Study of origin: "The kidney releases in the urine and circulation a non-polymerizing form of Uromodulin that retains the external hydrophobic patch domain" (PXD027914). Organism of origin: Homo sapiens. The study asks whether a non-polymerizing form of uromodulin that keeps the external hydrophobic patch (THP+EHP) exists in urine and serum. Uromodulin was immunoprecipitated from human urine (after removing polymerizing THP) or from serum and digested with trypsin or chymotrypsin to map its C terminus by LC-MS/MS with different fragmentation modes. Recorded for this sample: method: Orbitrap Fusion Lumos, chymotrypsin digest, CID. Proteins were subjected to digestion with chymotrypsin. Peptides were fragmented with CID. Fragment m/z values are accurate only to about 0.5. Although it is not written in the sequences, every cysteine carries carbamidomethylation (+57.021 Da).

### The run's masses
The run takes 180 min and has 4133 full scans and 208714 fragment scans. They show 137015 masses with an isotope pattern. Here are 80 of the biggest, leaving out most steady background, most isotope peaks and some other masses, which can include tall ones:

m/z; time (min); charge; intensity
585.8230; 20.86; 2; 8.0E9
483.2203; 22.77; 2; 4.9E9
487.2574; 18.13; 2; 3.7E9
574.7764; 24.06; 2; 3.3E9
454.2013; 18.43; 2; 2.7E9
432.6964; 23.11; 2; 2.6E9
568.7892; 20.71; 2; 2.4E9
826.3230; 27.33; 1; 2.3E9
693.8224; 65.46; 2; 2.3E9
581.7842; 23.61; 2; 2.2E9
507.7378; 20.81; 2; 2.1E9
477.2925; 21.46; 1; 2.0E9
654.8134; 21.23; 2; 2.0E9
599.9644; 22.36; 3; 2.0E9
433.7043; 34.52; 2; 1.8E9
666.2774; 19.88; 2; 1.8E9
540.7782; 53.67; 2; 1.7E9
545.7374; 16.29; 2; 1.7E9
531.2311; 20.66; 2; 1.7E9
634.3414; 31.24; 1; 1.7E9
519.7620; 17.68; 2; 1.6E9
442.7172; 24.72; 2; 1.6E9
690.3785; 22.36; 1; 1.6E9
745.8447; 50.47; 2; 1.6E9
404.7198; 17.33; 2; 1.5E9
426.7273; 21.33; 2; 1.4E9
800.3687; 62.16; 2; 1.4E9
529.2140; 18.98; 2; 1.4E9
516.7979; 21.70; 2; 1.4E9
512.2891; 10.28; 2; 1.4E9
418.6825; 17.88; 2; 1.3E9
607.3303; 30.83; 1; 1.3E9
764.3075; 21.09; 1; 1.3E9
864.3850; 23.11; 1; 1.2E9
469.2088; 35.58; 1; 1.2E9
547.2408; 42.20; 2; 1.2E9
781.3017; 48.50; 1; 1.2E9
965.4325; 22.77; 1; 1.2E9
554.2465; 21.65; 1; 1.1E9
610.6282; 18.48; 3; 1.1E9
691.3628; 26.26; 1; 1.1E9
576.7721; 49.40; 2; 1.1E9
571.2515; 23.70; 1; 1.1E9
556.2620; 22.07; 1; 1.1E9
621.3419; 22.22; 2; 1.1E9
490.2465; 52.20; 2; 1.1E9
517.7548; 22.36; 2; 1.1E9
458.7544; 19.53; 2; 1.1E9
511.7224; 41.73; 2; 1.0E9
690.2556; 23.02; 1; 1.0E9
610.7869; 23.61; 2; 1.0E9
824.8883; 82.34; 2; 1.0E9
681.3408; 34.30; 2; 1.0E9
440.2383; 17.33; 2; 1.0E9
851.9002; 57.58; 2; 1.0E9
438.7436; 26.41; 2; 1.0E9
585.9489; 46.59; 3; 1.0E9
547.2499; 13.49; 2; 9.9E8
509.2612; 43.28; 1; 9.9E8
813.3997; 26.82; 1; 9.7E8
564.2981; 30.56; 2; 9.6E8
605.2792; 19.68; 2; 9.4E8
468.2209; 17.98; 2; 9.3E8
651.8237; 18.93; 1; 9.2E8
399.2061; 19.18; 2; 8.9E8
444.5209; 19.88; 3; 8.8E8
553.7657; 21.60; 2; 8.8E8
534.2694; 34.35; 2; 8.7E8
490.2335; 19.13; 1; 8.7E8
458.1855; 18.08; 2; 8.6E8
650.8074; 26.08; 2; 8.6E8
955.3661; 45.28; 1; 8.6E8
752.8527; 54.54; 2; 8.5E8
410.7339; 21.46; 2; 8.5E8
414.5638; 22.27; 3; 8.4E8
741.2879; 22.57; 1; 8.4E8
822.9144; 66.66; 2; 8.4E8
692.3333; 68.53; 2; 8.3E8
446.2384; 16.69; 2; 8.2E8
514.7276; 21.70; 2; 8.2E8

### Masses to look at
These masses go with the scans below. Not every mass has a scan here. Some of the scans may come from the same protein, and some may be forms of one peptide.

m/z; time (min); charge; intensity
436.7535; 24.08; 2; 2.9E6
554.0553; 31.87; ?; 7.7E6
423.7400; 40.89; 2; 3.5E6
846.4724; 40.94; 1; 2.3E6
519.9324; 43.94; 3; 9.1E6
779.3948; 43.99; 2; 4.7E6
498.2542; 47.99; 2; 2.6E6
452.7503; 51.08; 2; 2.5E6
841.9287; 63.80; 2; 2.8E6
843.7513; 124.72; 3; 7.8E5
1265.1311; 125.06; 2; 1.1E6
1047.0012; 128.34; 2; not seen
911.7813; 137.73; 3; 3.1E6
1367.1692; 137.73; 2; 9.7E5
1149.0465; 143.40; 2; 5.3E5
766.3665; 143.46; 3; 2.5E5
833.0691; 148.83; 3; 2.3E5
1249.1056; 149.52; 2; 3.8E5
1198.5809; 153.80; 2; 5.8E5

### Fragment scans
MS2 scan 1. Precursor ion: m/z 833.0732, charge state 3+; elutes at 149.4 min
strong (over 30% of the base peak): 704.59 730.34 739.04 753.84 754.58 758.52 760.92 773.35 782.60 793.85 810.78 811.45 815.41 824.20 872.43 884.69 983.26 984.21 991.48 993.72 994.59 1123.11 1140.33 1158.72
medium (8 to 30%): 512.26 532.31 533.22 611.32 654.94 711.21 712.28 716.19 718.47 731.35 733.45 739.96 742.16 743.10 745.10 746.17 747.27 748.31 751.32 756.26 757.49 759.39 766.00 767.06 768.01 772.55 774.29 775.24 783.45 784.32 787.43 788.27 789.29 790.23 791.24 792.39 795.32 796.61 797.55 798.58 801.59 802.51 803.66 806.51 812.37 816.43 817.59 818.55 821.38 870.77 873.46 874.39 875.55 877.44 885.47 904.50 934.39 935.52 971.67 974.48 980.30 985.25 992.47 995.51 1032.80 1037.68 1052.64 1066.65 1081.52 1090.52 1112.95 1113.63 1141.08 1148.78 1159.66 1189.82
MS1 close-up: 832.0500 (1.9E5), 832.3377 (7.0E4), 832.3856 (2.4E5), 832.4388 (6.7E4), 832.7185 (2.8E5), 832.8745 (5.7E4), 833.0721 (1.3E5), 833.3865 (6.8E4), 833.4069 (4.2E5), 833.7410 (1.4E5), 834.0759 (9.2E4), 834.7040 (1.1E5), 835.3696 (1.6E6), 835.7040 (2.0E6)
Candidate peptides:
1. GFNTNQEIFQEVVGGFPSQAQVT - 0.90
Source protein: Cholesteryl ester transfer protein (CETP, P11597)
Marked peaks: 730.34 [y7+]; 877.44 [y8+]; 934.39 [y9+]; 991.48 [y10+]; 1090.52 [y11+]; 791.24 [b7+]; 904.50 [b8+]; 654.94 [b11++]; 704.59 [b12++]; 753.84 [b13++]; 782.60 [b14++]; 810.78 [b15++]; 884.69 [b16++]; 1140.33 [b21++]; 773.35 [b7-H2O+ or b14-H2O++]; 1189.82 [b22++ or y12+]; 731.35 [y7+ isotope]; 935.52 [y9+ isotope]; 992.47 [y10+ isotope]

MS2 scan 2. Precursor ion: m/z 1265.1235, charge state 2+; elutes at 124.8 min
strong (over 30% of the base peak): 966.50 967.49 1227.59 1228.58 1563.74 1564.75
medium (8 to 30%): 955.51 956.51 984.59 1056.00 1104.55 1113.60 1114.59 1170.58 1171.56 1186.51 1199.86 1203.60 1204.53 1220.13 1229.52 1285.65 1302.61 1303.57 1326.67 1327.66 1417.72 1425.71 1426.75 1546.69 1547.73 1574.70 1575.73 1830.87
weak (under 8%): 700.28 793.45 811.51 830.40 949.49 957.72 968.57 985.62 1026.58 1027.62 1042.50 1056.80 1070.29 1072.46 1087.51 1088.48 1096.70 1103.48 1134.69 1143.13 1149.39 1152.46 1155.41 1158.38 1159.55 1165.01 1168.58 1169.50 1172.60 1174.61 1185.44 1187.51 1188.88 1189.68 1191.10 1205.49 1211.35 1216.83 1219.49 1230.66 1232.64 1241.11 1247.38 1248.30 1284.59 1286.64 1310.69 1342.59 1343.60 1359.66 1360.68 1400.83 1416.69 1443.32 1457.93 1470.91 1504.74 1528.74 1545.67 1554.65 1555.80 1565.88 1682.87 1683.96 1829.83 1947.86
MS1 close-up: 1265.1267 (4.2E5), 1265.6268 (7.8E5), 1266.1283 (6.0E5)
Candidate peptides:
1. NTNQEIFQEVVGGFPSQAQVTVH - 0.90
Source protein: Cholesteryl ester transfer protein (CETP, P11597)
Marked peaks: 966.50 [y9+]; 1113.60 [y10+]; 1170.58 [y11+]; 1227.59 [y12+]; 1326.67 [y13+]; 1425.71 [y14+]; 1682.87 [y16+]; 1829.83 [y17+]; 700.28 [b6+]; 1104.55 [b9+]; 1203.60 [b10+]; 1302.61 [b11+]; 1359.66 [b12+]; 1416.69 [b13+]; 1563.74 [b14+]; 949.49 [y9-NH3+]; 830.40 [b7-NH3+]; 1087.51 [b9-NH3+]; 1186.51 [b10-NH3+]; 1284.59 [b11-H2O+]; 1285.65 [b11-NH3+]; 1342.59 [b12-NH3+]; 1545.67 [b14-H2O+]; 1546.69 [b14-NH3+]; 967.49 [y9+ isotope]; 1088.48 [b9-NH3+ isotope]; 1114.59 [y10+ isotope]; 1171.56 [y11+ isotope]; 1187.51 [b10-NH3+ isotope]; 1204.53 [b10+ isotope]; 1228.58 [y12+ isotope]; 1286.64 [b11-NH3+ isotope]; 1303.57 [b11+ isotope]; 1327.66 [y13+ isotope]; 1343.60 [b12-NH3+ isotope]; 1360.68 [b12+ isotope]; 1426.75 [y14+ isotope]; 1547.73 [b14-NH3+ isotope]; 1564.75 [b14+ isotope]; 1683.96 [y16+ isotope]; 1830.87 [y17+ isotope]

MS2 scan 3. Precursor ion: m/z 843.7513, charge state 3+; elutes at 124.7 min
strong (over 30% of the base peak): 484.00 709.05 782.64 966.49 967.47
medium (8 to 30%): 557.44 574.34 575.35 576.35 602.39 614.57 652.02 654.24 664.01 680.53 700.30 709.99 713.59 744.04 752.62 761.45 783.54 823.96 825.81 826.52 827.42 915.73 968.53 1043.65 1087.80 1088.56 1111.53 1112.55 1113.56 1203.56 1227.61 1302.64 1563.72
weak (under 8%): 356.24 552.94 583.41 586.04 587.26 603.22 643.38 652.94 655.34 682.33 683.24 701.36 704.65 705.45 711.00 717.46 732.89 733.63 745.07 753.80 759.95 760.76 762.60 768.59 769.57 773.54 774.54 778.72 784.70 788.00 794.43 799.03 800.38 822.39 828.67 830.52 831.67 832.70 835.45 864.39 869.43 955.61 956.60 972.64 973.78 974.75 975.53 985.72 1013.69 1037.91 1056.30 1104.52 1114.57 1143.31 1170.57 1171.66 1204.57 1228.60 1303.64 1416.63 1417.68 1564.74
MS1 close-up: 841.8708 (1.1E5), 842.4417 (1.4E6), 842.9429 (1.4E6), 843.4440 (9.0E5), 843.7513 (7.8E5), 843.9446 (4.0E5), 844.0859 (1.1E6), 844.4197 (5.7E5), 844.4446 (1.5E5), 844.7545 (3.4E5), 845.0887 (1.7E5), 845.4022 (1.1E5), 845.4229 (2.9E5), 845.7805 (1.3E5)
The same neutral mass as scan 2, at another charge and at about the same time. Shared peaks include scan 2's b10+, b11+, b13+, b14+, y9+, y10+, y11+ and y12+.
Candidate peptides:
1. NTNQEIFQEVVGGFPSQAQVTVH - 0.99
Source protein: Cholesteryl ester transfer protein (CETP, P11597)
Marked peaks: 356.24 [y3+]; 583.41 [y5+]; 654.24 [y6+]; 869.43 [y8+]; 966.49 [y9+]; 484.00 [y9++]; 1113.56 [y10+]; 557.44 [y10++]; 1170.57 [y11+]; 586.04 [y11++]; 1227.61 [y12+]; 614.57 [y12++]; 664.01 [y13++]; 713.59 [y14++]; 915.73 [y17++]; 700.30 [b6+]; 1104.52 [b9+]; 1203.56 [b10+]; 602.39 [b10++]; 1302.64 [b11+]; 652.02 [b11++]; 680.53 [b12++]; 1416.63 [b13+]; 709.05 [b13++]; 1563.72 [b14+]; 782.64 [b14++]; 1087.80 [b20++]; 682.33 [b6-H2O+]; 701.36 [b6+ isotope]; 967.47 [y9+ isotope]; 1114.57 [y10+ isotope]; 1204.57 [b10+ isotope]; 1228.60 [y12+ isotope]; 1303.64 [b11+ isotope]; 1417.68 [b13+ isotope]; 1564.74 [b14+ isotope]

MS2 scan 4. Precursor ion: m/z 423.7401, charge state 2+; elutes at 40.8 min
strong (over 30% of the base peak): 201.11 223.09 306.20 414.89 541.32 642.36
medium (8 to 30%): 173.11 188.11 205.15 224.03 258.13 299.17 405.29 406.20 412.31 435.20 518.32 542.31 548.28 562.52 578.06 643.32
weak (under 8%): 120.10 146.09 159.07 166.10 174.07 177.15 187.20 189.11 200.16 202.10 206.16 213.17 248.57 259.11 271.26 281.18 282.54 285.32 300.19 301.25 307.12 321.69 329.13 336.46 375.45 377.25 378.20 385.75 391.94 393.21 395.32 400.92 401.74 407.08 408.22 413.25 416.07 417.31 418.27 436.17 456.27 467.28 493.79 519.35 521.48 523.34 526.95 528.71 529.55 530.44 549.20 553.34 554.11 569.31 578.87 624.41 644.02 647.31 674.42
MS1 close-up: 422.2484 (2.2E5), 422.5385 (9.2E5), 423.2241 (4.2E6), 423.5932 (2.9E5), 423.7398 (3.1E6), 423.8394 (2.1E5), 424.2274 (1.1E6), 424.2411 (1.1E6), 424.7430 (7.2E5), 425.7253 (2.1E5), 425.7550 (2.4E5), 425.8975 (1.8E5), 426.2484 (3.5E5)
Candidate peptides:
1. KAVLETW - 0.99
Source protein: Cholesteryl ester transfer protein (CETP, P11597)
Marked peaks: 205.15 [y1+]; 306.20 [y2+]; 435.20 [y3+]; 548.28 [y4+]; 647.31 [y5+]; 299.17 [b3+]; 412.31 [b4+]; 541.32 [b5+]; 642.36 [b6+]; 188.11 [y1-NH3+]; 395.32 [b4-NH3+]; 624.41 [b6-H2O+]; 271.26 [a3+]; 414.89 [precursor-H2O++]; 413.25 [b4+ isotope]; 436.17 [y3+ isotope]; 542.31 [b5+ isotope]; 549.20 [y4+ isotope]; 643.32 [b6+ isotope]

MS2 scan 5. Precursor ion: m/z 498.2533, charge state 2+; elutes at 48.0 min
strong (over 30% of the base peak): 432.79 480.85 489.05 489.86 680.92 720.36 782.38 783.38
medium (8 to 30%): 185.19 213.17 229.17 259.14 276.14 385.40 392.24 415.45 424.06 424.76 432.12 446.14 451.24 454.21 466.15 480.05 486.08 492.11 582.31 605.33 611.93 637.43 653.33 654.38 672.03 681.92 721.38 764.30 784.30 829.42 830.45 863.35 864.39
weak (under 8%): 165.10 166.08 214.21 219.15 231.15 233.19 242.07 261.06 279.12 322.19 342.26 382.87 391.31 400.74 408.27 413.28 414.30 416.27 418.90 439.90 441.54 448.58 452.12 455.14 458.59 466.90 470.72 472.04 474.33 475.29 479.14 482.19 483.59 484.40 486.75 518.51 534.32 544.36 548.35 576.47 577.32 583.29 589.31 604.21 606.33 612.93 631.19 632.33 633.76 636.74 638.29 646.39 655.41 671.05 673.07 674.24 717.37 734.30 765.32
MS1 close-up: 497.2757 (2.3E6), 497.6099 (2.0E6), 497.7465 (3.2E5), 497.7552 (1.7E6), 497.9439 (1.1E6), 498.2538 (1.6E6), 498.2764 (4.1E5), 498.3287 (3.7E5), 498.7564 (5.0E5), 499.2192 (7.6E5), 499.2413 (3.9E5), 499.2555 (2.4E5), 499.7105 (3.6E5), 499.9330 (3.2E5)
Candidate peptides:
1. FQDGRLM(ox)L - 0.99
Source protein: Cholesteryl ester transfer protein (CETP, P11597)
Marked peaks: 279.12 [y2+]; 392.24 [y3+]; 548.35 [y4+]; 605.33 [y5+]; 720.36 [y6+]; 424.76 [y7++]; 276.14 [b2+]; 604.21 [b5+]; 717.37 [b6+]; 432.79 [b7++]; 259.14 [b2-NH3+]; 489.05 [precursor-H2O++]; 606.33 [y5+ isotope]; 721.38 [y6+ isotope]

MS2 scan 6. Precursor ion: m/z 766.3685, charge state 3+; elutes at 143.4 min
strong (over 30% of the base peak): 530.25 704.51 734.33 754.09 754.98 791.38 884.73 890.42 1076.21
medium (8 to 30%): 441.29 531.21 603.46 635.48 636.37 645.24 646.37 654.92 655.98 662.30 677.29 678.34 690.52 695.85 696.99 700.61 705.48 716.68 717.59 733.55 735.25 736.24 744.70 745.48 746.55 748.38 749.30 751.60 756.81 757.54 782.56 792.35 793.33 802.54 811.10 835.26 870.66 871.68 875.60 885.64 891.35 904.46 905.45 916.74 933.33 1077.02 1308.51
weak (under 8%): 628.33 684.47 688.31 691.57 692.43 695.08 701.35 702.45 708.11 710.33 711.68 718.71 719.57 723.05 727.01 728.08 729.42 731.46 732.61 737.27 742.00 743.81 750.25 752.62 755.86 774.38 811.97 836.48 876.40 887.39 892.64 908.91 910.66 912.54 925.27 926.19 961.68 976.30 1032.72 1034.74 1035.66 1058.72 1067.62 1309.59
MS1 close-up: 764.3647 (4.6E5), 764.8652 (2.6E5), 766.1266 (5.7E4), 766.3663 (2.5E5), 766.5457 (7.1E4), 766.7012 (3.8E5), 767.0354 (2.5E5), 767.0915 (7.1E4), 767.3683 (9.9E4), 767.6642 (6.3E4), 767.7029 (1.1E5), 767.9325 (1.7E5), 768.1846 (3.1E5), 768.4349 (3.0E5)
Against scan 1, this peptide measures about 200.11 Da lighter. Shared peaks include that scan's b8+, b11++, b12++, b13++, b14++, b15++ and b16++. Moved by the same mass: that scan's y7+ to 530.25 (y5+ here), y8+ to 677.29 (y6+ here), y9+ to 734.33 (y7+ here), y11+ to 890.42 (y9+ here).
Candidate peptides:
1. GFNTNQEIFQEVVGGFPSQAQ - 0.90
Source protein: Cholesteryl ester transfer protein (CETP, P11597)
Marked peaks: 530.25 [y5+]; 677.29 [y6+]; 734.33 [y7+]; 890.42 [y9+]; 662.30 [b6+]; 904.46 [b8+]; 1308.51 [b11+]; 654.92 [b11++]; 704.51 [b12++]; 754.09 [b13++]; 782.56 [b14++]; 811.10 [b15++]; 884.73 [b16++]; 1076.21 [b20++]; 645.24 [b6-NH3+]; 887.39 [b8-NH3+]; 875.60 [b16-H2O++]; 791.38 [y8+ or b7+]; 531.21 [y5+ isotope]; 678.34 [y6+ isotope]; 735.25 [y7+ isotope]; 891.35 [y9+ isotope]; 905.45 [b8+ isotope]; 1309.59 [b11+ isotope]

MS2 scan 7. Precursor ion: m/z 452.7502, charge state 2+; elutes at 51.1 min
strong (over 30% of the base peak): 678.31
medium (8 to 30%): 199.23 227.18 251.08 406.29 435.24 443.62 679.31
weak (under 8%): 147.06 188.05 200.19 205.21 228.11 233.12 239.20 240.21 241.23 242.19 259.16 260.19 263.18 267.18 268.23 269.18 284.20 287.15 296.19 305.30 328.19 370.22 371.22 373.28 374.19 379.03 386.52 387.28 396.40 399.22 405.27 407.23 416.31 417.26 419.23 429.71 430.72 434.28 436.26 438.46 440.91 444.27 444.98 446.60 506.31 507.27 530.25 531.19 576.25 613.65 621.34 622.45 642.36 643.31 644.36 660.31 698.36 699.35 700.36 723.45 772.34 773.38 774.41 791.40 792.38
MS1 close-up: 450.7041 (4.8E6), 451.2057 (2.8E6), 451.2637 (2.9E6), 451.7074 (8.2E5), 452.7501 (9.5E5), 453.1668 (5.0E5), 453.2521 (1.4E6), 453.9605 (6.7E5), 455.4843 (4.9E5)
Candidate peptides:
1. LLGDSRML - 0.99
Source protein: Cholesteryl ester transfer protein (CETP, P11597)
Marked peaks: 263.18 [y2+]; 506.31 [y4+]; 621.34 [y5+]; 678.31 [y6+]; 791.40 [y7+]; 396.40 [y7++]; 227.18 [b2+]; 399.22 [b4+]; 642.36 [b6+]; 199.23 [a2+]; 371.22 [a4+]; 443.62 [precursor-H2O++]; 507.27 [y4+ isotope]; 643.31 [b6+ isotope]; 679.31 [y6+ isotope]; 792.38 [y7+ isotope]

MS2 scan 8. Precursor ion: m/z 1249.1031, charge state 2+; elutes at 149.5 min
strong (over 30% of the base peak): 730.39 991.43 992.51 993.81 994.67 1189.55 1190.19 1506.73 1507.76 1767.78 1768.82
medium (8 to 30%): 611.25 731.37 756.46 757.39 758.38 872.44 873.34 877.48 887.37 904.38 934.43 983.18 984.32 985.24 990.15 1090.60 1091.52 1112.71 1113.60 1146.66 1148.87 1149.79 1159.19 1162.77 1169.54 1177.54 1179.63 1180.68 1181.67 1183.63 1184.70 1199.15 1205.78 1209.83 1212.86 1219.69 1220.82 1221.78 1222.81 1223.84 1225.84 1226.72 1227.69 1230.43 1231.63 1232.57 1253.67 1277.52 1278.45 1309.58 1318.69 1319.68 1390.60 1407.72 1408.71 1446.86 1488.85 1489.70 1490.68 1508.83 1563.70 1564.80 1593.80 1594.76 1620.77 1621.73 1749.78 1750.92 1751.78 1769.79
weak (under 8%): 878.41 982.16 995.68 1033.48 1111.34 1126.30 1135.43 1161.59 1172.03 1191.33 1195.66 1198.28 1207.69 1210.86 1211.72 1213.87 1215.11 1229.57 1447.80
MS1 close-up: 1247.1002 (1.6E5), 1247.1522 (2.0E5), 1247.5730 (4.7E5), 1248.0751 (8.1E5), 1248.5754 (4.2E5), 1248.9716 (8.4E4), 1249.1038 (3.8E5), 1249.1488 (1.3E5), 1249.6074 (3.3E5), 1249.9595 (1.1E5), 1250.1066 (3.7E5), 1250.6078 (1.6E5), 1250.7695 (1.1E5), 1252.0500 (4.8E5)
The same neutral mass as scan 1, in a different charge state and at about the same time. Shared peaks include that scan's b8+, y7+, y8+, y9+, y10+ and y11+.
Candidate peptides:
1. GFNTNQEIFQEVVGGFPSQAQVT - 0.90
Source protein: Cholesteryl ester transfer protein (CETP, P11597)
Marked peaks: 730.39 [y7+]; 877.48 [y8+]; 934.43 [y9+]; 991.43 [y10+]; 1090.60 [y11+]; 1189.55 [y12+]; 1318.69 [y13+]; 1446.86 [y14+]; 1593.80 [y15+]; 904.38 [b8+]; 1179.63 [b10+]; 1407.72 [b12+]; 1506.73 [b13+]; 1563.70 [b14+]; 1620.77 [b15+]; 1767.78 [b16+]; 887.37 [b8-NH3+]; 1033.48 [b9-H2O+]; 1161.59 [b10-H2O+]; 1390.60 [b12-NH3+]; 1489.70 [b13-NH3+]; 1749.78 [b16-H2O+]; 1750.92 [b16-NH3+]; 731.37 [y7+ isotope]; 878.41 [y8+ isotope]; 992.51 [y10+ isotope]; 1091.52 [y11+ isotope]; 1319.68 [y13+ isotope]; 1408.71 [b12+ isotope]; 1447.80 [y14+ isotope]; 1490.68 [b13-NH3+ isotope]; 1507.76 [b13+ isotope]; 1594.76 [y15+ isotope]; 1621.73 [b15+ isotope]; 1751.78 [b16-NH3+ isotope]; 1768.82 [b16+ isotope]

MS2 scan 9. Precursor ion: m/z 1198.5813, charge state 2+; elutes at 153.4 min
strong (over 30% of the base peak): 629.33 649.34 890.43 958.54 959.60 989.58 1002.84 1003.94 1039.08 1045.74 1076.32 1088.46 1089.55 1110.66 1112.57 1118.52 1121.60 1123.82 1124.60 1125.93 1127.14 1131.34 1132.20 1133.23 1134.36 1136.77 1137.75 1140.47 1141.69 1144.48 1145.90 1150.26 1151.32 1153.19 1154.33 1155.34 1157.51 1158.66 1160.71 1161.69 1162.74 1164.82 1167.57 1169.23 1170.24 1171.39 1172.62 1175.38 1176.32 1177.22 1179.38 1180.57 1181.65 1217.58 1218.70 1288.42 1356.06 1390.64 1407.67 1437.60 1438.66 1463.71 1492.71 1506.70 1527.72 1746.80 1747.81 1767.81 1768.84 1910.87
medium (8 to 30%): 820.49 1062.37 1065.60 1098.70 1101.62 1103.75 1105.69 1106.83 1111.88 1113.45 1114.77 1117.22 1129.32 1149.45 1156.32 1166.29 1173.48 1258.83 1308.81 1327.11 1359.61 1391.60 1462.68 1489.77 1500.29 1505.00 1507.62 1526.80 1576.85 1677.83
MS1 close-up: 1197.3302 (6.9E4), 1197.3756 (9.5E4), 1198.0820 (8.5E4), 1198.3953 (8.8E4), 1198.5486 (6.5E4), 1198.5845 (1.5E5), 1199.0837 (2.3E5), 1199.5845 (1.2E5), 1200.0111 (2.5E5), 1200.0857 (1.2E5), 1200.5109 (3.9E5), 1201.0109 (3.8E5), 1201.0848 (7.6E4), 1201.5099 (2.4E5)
Against scan 6, this peptide measures about 99.06 Da heavier. Moved by the same mass: scan 6's b11+ to 1407.67 (b12+ here), y5+ to 629.33 (y6+ here), y9+ to 989.58 (y10+ here).
Candidate peptides:
1. GFNTNQEIFQEVVGGFPSQAQV - 0.90
Source protein: Cholesteryl ester transfer protein (CETP, P11597)
Marked peaks: 629.33 [y6+]; 890.43 [y9+]; 989.58 [y10+]; 1088.46 [y11+]; 1217.58 [y12+]; 1492.71 [y14+]; 1179.38 [b10+]; 1407.67 [b12+]; 1506.70 [b13+]; 1767.81 [b16+]; 1489.77 [b13-NH3+]; 1089.55 [y11+ isotope]; 1218.70 [y12+ isotope]; 1507.62 [b13+ isotope]; 1768.84 [b16+ isotope]

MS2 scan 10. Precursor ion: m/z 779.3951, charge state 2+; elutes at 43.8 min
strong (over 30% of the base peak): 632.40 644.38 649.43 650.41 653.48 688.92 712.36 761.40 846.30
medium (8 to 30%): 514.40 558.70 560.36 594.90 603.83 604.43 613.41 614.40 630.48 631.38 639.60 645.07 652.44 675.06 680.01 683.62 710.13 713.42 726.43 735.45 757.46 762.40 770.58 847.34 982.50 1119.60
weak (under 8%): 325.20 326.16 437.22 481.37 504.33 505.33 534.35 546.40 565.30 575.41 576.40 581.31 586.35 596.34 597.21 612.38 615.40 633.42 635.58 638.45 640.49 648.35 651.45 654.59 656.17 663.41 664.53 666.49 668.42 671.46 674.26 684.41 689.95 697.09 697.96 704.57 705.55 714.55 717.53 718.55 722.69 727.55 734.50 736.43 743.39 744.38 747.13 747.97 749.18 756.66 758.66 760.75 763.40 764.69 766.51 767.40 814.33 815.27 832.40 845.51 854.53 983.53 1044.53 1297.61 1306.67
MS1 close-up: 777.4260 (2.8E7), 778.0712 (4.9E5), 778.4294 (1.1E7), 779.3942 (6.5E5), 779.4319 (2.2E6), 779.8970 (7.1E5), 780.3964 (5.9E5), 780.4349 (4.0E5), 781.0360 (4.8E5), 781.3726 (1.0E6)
Candidate peptides:
1. LFPRPDQQHSVAY - 0.99
Source protein: Cholesteryl ester transfer protein (CETP, P11597)
Marked peaks: 576.40 [y5+]; 832.40 [y7+]; 1044.53 [y9+]; 1297.61 [y11+]; 649.43 [y11++]; 514.40 [b4+]; 726.43 [b6+]; 854.53 [b7+]; 982.50 [b8+]; 1119.60 [b9+]; 560.36 [b9++]; 603.83 [b10++]; 653.48 [b11++]; 688.92 [b12++]; 814.33 [y7-H2O+]; 770.58 [precursor-H2O++]; 727.55 [b6+ isotope]; 983.53 [b8+ isotope]

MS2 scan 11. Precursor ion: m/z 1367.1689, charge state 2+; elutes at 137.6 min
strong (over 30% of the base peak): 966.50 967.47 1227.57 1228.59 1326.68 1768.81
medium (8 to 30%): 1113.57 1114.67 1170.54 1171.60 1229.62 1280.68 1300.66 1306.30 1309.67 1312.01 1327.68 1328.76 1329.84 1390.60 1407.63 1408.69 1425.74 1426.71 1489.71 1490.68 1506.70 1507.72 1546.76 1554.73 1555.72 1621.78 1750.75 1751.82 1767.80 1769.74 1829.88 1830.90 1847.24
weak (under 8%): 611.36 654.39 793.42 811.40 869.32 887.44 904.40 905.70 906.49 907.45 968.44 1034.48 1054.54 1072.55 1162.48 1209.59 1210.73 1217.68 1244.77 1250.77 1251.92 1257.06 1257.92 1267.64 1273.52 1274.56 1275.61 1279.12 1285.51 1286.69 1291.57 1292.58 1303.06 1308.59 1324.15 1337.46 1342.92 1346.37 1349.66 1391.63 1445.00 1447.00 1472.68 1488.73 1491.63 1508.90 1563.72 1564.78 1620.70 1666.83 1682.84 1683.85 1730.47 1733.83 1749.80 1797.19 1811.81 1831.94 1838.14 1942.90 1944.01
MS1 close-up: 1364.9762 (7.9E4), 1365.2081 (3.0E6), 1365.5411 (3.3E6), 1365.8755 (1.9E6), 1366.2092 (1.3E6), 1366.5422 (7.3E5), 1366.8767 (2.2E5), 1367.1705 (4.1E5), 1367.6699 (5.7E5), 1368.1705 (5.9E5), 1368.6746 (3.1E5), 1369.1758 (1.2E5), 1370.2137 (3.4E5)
Against scan 2, this peptide measures about 204.09 Da heavier. The peaks in common include scan 2's y9+, y10+, y11+, y12+, y13+, y14+, y16+ and y17+. Moved by the same mass: that scan's b6+ to 904.40 (b8+ here), b9+ to 1308.59 (b11+ here), b10+ to 1407.63 (b12+ here), b11+ to 1506.70 (b13+ here), b12+ to 1563.72 (b14+ here).
Candidate peptides:
1. GFNTNQEIFQEVVGGFPSQAQVTVH - 0.99
Source protein: Cholesteryl ester transfer protein (CETP, P11597)
Marked peaks: 654.39 [y6+]; 869.32 [y8+]; 966.50 [y9+]; 1113.57 [y10+]; 1170.54 [y11+]; 1227.57 [y12+]; 1326.68 [y13+]; 1425.74 [y14+]; 1554.73 [y15+]; 1682.84 [y16+]; 1829.88 [y17+]; 1942.90 [y18+]; 904.40 [b8+]; 1308.59 [b11+]; 1407.63 [b12+]; 1506.70 [b13+]; 1563.72 [b14+]; 1620.70 [b15+]; 1767.80 [b16+]; 1209.59 [y12-H2O+]; 1309.67 [y13-NH3+]; 1811.81 [y17-H2O+]; 887.44 [b8-NH3+]; 1034.48 [b9-NH3+]; 1162.48 [b10-NH3+]; 1291.57 [b11-NH3+]; 1390.60 [b12-NH3+]; 1488.73 [b13-H2O+]; 1489.71 [b13-NH3+]; 1546.76 [b14-NH3+]; 1749.80 [b16-H2O+]; 1750.75 [b16-NH3+]; 967.47 [y9+ isotope]; 1114.67 [y10+ isotope]; 1171.60 [y11+ isotope]; 1228.59 [y12+ isotope]; 1292.58 [b11-NH3+ isotope]; 1327.68 [y13+ isotope]; 1391.63 [b12-NH3+ isotope]; 1426.71 [y14+ isotope]; 1490.68 [b13-NH3+ isotope]; 1507.72 [b13+ isotope]; 1555.72 [y15+ isotope]; 1564.78 [b14+ isotope]; 1683.85 [y16+ isotope]; 1751.82 [b16-NH3+ isotope]; 1830.90 [y17+ isotope]; 1944.01 [y18+ isotope]

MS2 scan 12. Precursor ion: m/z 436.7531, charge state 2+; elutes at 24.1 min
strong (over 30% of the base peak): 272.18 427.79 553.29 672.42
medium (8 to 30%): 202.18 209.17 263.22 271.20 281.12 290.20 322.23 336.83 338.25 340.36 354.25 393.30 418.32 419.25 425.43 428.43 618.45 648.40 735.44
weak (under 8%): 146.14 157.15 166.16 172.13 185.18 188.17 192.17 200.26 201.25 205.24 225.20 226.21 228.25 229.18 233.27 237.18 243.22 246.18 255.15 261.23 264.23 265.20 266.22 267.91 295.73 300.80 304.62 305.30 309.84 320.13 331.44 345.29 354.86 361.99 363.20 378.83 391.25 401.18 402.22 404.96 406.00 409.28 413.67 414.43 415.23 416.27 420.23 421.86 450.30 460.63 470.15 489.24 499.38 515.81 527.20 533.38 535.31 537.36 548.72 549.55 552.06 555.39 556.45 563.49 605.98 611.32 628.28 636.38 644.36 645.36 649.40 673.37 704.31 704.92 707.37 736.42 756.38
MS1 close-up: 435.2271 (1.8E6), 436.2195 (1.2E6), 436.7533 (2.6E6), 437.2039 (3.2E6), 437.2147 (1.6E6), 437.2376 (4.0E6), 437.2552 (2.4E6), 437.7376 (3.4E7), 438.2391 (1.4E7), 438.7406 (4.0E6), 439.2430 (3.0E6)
Candidate peptides:
1. HSLAKVAF - 0.99
Source protein: Cholesteryl ester transfer protein (CETP, P11597)
Marked peaks: 166.16 [y1+]; 237.18 [y2+]; 535.31 [y5+]; 648.40 [y6+]; 735.44 [y7+]; 225.20 [b2+]; 338.25 [b3+]; 409.28 [b4+]; 537.36 [b5+]; 636.38 [b6+]; 707.37 [b7+]; 354.25 [b7++]; 391.25 [b4-H2O+]; 618.45 [b6-H2O+]; 427.79 [precursor-H2O++]; 649.40 [y6+ isotope]; 736.42 [y7+ isotope]

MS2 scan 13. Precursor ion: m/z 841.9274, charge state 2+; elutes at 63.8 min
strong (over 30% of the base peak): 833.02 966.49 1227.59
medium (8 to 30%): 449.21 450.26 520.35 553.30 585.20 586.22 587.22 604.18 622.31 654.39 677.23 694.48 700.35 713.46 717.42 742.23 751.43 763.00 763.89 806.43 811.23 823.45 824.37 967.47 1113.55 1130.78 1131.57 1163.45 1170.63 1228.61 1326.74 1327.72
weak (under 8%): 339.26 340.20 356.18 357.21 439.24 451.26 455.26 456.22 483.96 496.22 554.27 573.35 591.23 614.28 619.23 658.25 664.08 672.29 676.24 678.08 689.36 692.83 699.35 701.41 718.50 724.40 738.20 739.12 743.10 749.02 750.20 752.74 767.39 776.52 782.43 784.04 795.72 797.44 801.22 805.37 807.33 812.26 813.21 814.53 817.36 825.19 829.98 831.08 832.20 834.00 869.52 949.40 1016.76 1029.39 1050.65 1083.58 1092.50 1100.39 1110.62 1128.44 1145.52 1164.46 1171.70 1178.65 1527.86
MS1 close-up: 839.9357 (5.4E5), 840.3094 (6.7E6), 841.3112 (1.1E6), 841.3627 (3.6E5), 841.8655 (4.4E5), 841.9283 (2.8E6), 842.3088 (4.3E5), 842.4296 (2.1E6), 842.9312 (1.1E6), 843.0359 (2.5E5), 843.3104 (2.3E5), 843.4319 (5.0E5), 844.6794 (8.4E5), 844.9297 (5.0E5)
Compared with scan 3, this peptide measures about 846.39 Da lighter. Recurring here: that scan's y3+, y6+, y8+, y9+, y10+, y11+, y12+ and y14++. Shifted by that mass: scan 3's b10+ to 357.21 (b3+ here), b11+ to 456.22 (b4+ here), b14+ to 717.42 (b7+ here).
Candidate peptides:
1. QEVVGGFPSQAQVTVH - 0.99
Source protein: Cholesteryl ester transfer protein (CETP, P11597)
Marked peaks: 356.18 [y3+]; 455.26 [y4+]; 654.39 [y6+]; 782.43 [y7+]; 869.52 [y8+]; 966.49 [y9+]; 1113.55 [y10+]; 1170.63 [y11+]; 1227.59 [y12+]; 1326.74 [y13+]; 713.46 [y14++]; 357.21 [b3+]; 456.22 [b4+]; 717.42 [b7+]; 814.53 [b8+]; 1327.72 [b13+]; 1527.86 [b15+]; 439.24 [b4-NH3+]; 496.22 [b5-NH3+]; 553.30 [b6-NH3+]; 699.35 [b7-H2O+]; 700.35 [b7-NH3+]; 797.44 [b8-NH3+]; 1083.58 [b11-NH3+]; 689.36 [a7+]; 833.02 [precursor-H2O++]; 554.27 [b6-NH3+ isotope]; 701.41 [b7-NH3+ isotope]; 718.50 [b7+ isotope]; 967.47 [y9+ isotope]; 1171.70 [y11+ isotope]

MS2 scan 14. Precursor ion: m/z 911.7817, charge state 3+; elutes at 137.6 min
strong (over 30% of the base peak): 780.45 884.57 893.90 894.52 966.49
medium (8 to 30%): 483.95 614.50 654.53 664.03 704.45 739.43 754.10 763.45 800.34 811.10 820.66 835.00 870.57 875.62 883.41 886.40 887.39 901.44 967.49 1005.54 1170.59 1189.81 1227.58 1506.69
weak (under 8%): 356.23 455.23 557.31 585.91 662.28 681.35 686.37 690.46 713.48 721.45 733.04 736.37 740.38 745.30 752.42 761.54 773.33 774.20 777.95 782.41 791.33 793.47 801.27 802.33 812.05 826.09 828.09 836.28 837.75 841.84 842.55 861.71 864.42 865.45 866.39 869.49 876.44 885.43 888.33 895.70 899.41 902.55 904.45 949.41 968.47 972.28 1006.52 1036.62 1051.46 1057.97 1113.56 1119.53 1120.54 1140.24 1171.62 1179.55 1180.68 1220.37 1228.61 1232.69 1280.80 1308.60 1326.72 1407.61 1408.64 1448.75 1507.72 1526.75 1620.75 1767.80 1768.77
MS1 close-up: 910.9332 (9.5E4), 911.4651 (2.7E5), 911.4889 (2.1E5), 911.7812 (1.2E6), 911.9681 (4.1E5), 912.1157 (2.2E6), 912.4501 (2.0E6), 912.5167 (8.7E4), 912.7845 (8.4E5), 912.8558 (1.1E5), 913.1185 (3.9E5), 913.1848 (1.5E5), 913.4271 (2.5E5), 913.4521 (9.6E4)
The same neutral mass as scan 11, at another charge and at about the same time. Shared peaks include that scan's b16+, y6+, y8+, y9+, y10+, y11+, y12+ and y13+.
Candidate peptides:
1. GFNTNQEIFQEVVGGFPSQAQVTVH - 0.99
Source protein: Cholesteryl ester transfer protein (CETP, P11597)
Marked peaks: 356.23 [y3+]; 455.23 [y4+]; 654.53 [y6+]; 869.49 [y8+]; 966.49 [y9+]; 483.95 [y9++]; 1113.56 [y10+]; 1170.59 [y11+]; 1227.58 [y12+]; 614.50 [y12++]; 1326.72 [y13+]; 664.03 [y13++]; 713.48 [y14++]; 777.95 [y15++]; 1036.62 [y19++]; 662.28 [b6+]; 791.33 [b7+]; 904.45 [b8+]; 1051.46 [b9+]; 1179.55 [b10+]; 1308.60 [b11+]; 1407.61 [b12+]; 1506.69 [b13+]; 754.10 [b13++]; 1620.75 [b15+]; 811.10 [b15++]; 1767.80 [b16+]; 884.57 [b16++]; 1140.24 [b21++]; 1189.81 [b22++]; 886.40 [b8-H2O+]; 887.39 [b8-NH3+]; 875.62 [b16-H2O++]; 763.45 [a7+]; 704.45 [b12++ or y14-H2O++]; 888.33 [b8-NH3+ isotope]; 967.49 [y9+ isotope]; 1171.62 [y11+ isotope]; 1228.61 [y12+ isotope]; 1408.64 [b12+ isotope]; 1507.72 [b13+ isotope]; 1768.77 [b16+ isotope]

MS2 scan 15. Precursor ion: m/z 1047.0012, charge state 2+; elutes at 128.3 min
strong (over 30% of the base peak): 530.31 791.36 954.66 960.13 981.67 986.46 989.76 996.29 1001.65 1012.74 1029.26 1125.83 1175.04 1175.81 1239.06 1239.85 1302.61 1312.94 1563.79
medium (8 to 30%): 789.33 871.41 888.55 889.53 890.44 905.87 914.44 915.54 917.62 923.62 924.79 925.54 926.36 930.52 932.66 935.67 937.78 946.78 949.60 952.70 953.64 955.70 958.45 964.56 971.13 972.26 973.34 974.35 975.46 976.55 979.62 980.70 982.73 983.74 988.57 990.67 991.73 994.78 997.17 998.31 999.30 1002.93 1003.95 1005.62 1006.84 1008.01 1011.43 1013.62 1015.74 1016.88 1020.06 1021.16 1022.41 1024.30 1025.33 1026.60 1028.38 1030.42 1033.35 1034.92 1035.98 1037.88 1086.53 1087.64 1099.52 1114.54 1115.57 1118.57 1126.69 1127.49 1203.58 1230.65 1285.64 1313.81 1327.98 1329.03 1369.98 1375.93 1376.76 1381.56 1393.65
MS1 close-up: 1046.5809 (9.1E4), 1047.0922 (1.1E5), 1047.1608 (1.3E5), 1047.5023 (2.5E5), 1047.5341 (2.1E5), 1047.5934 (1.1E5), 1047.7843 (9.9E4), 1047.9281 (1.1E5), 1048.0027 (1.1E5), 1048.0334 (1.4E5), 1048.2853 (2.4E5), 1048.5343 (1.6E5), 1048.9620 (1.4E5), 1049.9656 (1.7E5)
Candidate peptides:
1. NTNQEIFQEVVGGFPSQAQ - 0.40
Source protein: Cholesteryl ester transfer protein (CETP, P11597), if the peptide is right
Marked peaks: 530.31 [y5+]; 791.36 [y8+]; 890.44 [y9+]; 1118.57 [y11+]; 1393.65 [y13+]; 975.46 [b8+]; 1203.58 [b10+]; 1302.61 [b11+]; 1563.79 [b14+]; 958.45 [b8-NH3+]; 1086.53 [b9-H2O+]; 1285.64 [b11-NH3+]; 1087.64 [b9-H2O+ isotope]

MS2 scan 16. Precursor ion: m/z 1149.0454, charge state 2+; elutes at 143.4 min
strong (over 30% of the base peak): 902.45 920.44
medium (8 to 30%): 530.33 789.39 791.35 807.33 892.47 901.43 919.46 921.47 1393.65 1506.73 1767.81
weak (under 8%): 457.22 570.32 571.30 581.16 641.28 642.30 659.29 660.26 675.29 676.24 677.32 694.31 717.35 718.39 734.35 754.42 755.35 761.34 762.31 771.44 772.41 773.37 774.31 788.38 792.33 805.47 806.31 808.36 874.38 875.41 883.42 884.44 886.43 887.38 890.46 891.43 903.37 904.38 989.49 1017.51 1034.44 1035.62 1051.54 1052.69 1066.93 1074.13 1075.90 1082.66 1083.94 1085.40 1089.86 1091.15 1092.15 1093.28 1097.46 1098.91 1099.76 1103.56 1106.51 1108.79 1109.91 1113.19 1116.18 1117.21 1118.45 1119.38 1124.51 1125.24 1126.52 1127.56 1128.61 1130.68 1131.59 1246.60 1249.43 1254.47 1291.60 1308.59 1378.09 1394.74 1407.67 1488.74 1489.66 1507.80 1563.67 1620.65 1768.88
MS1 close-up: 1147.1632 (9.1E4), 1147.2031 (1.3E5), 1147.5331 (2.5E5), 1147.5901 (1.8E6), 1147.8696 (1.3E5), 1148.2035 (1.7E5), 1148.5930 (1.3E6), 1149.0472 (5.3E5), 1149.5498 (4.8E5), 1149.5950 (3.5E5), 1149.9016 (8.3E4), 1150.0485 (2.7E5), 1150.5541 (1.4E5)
Same neutral mass as scan 6, in a different charge state and at about the same time. Recurring here: that scan's b8+, b11+, y5+, y6+, y7+ and y9+.
Candidate peptides:
1. GFNTNQEIFQEVVGGFPSQAQ - 0.90
2. GFNTNQIEFQEVVGGFPSQAQ - 0.05
The order of two neighbouring residues is in doubt.
Source protein: Cholesteryl ester transfer protein (CETP, P11597)
Marked peaks for the leading candidate: 530.33 [y5+]; 677.32 [y6+]; 734.35 [y7+]; 890.46 [y9+]; 989.49 [y10+]; 1118.45 [y11+]; 1246.60 [y12+]; 1393.65 [y13+]; 904.38 [b8+]; 1051.54 [b9+]; 1308.59 [b11+]; 1407.67 [b12+]; 1563.67 [b14+]; 1620.65 [b15+]; 1767.81 [b16+]; 886.43 [b8-H2O+]; 887.38 [b8-NH3+]; 1034.44 [b9-NH3+]; 791.35 [b7+ or y8+]; 1506.73 [y14+ or b13+]; 891.43 [y9+ isotope]; 1035.62 [b9-NH3+ isotope]; 1052.69 [b9+ isotope]; 1394.74 [y13+ isotope]; 1768.88 [b16+ isotope]

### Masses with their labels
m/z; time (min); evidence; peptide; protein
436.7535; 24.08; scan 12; HSLAKVAF; CETP
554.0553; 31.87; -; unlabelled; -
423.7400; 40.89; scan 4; KAVLETW; CETP
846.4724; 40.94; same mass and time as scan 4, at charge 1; KAVLETW; CETP
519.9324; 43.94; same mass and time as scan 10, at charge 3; LFPRPDQQHSVAY; CETP
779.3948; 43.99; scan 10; LFPRPDQQHSVAY; CETP
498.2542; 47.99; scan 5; FQDGRLM(ox)L; CETP
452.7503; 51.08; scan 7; LLGDSRML; CETP
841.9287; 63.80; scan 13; QEVVGGFPSQAQVTVH; CETP
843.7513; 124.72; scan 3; NTNQEIFQEVVGGFPSQAQVTVH; CETP
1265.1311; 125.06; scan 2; NTNQEIFQEVVGGFPSQAQVTVH; CETP
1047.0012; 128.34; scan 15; NTNQEIFQEVVGGFPSQAQ (only a guess); CETP, if the peptide is right
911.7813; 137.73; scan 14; GFNTNQEIFQEVVGGFPSQAQVTVH; CETP
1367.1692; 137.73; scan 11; GFNTNQEIFQEVVGGFPSQAQVTVH; CETP
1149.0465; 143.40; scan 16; GFNTNQEIFQEVVGGFPSQAQ; CETP
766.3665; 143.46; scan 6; GFNTNQEIFQEVVGGFPSQAQ; CETP
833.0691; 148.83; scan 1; GFNTNQEIFQEVVGGFPSQAQVT; CETP
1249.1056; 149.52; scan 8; GFNTNQEIFQEVVGGFPSQAQVT; CETP
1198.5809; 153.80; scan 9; GFNTNQEIFQEVVGGFPSQAQV; CETP

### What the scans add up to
- Scans 1, 2, 3, 4, 5, 6, 7, 8, 9, 10, 11, 12, 13, 14 and 16: 11 peptides of Cholesteryl ester transfer protein (CETP, P11597). These scans cover residues 271-278, 288-302, 310-341 and 366-378 of its 493 residues. Scan 15 may belong here too.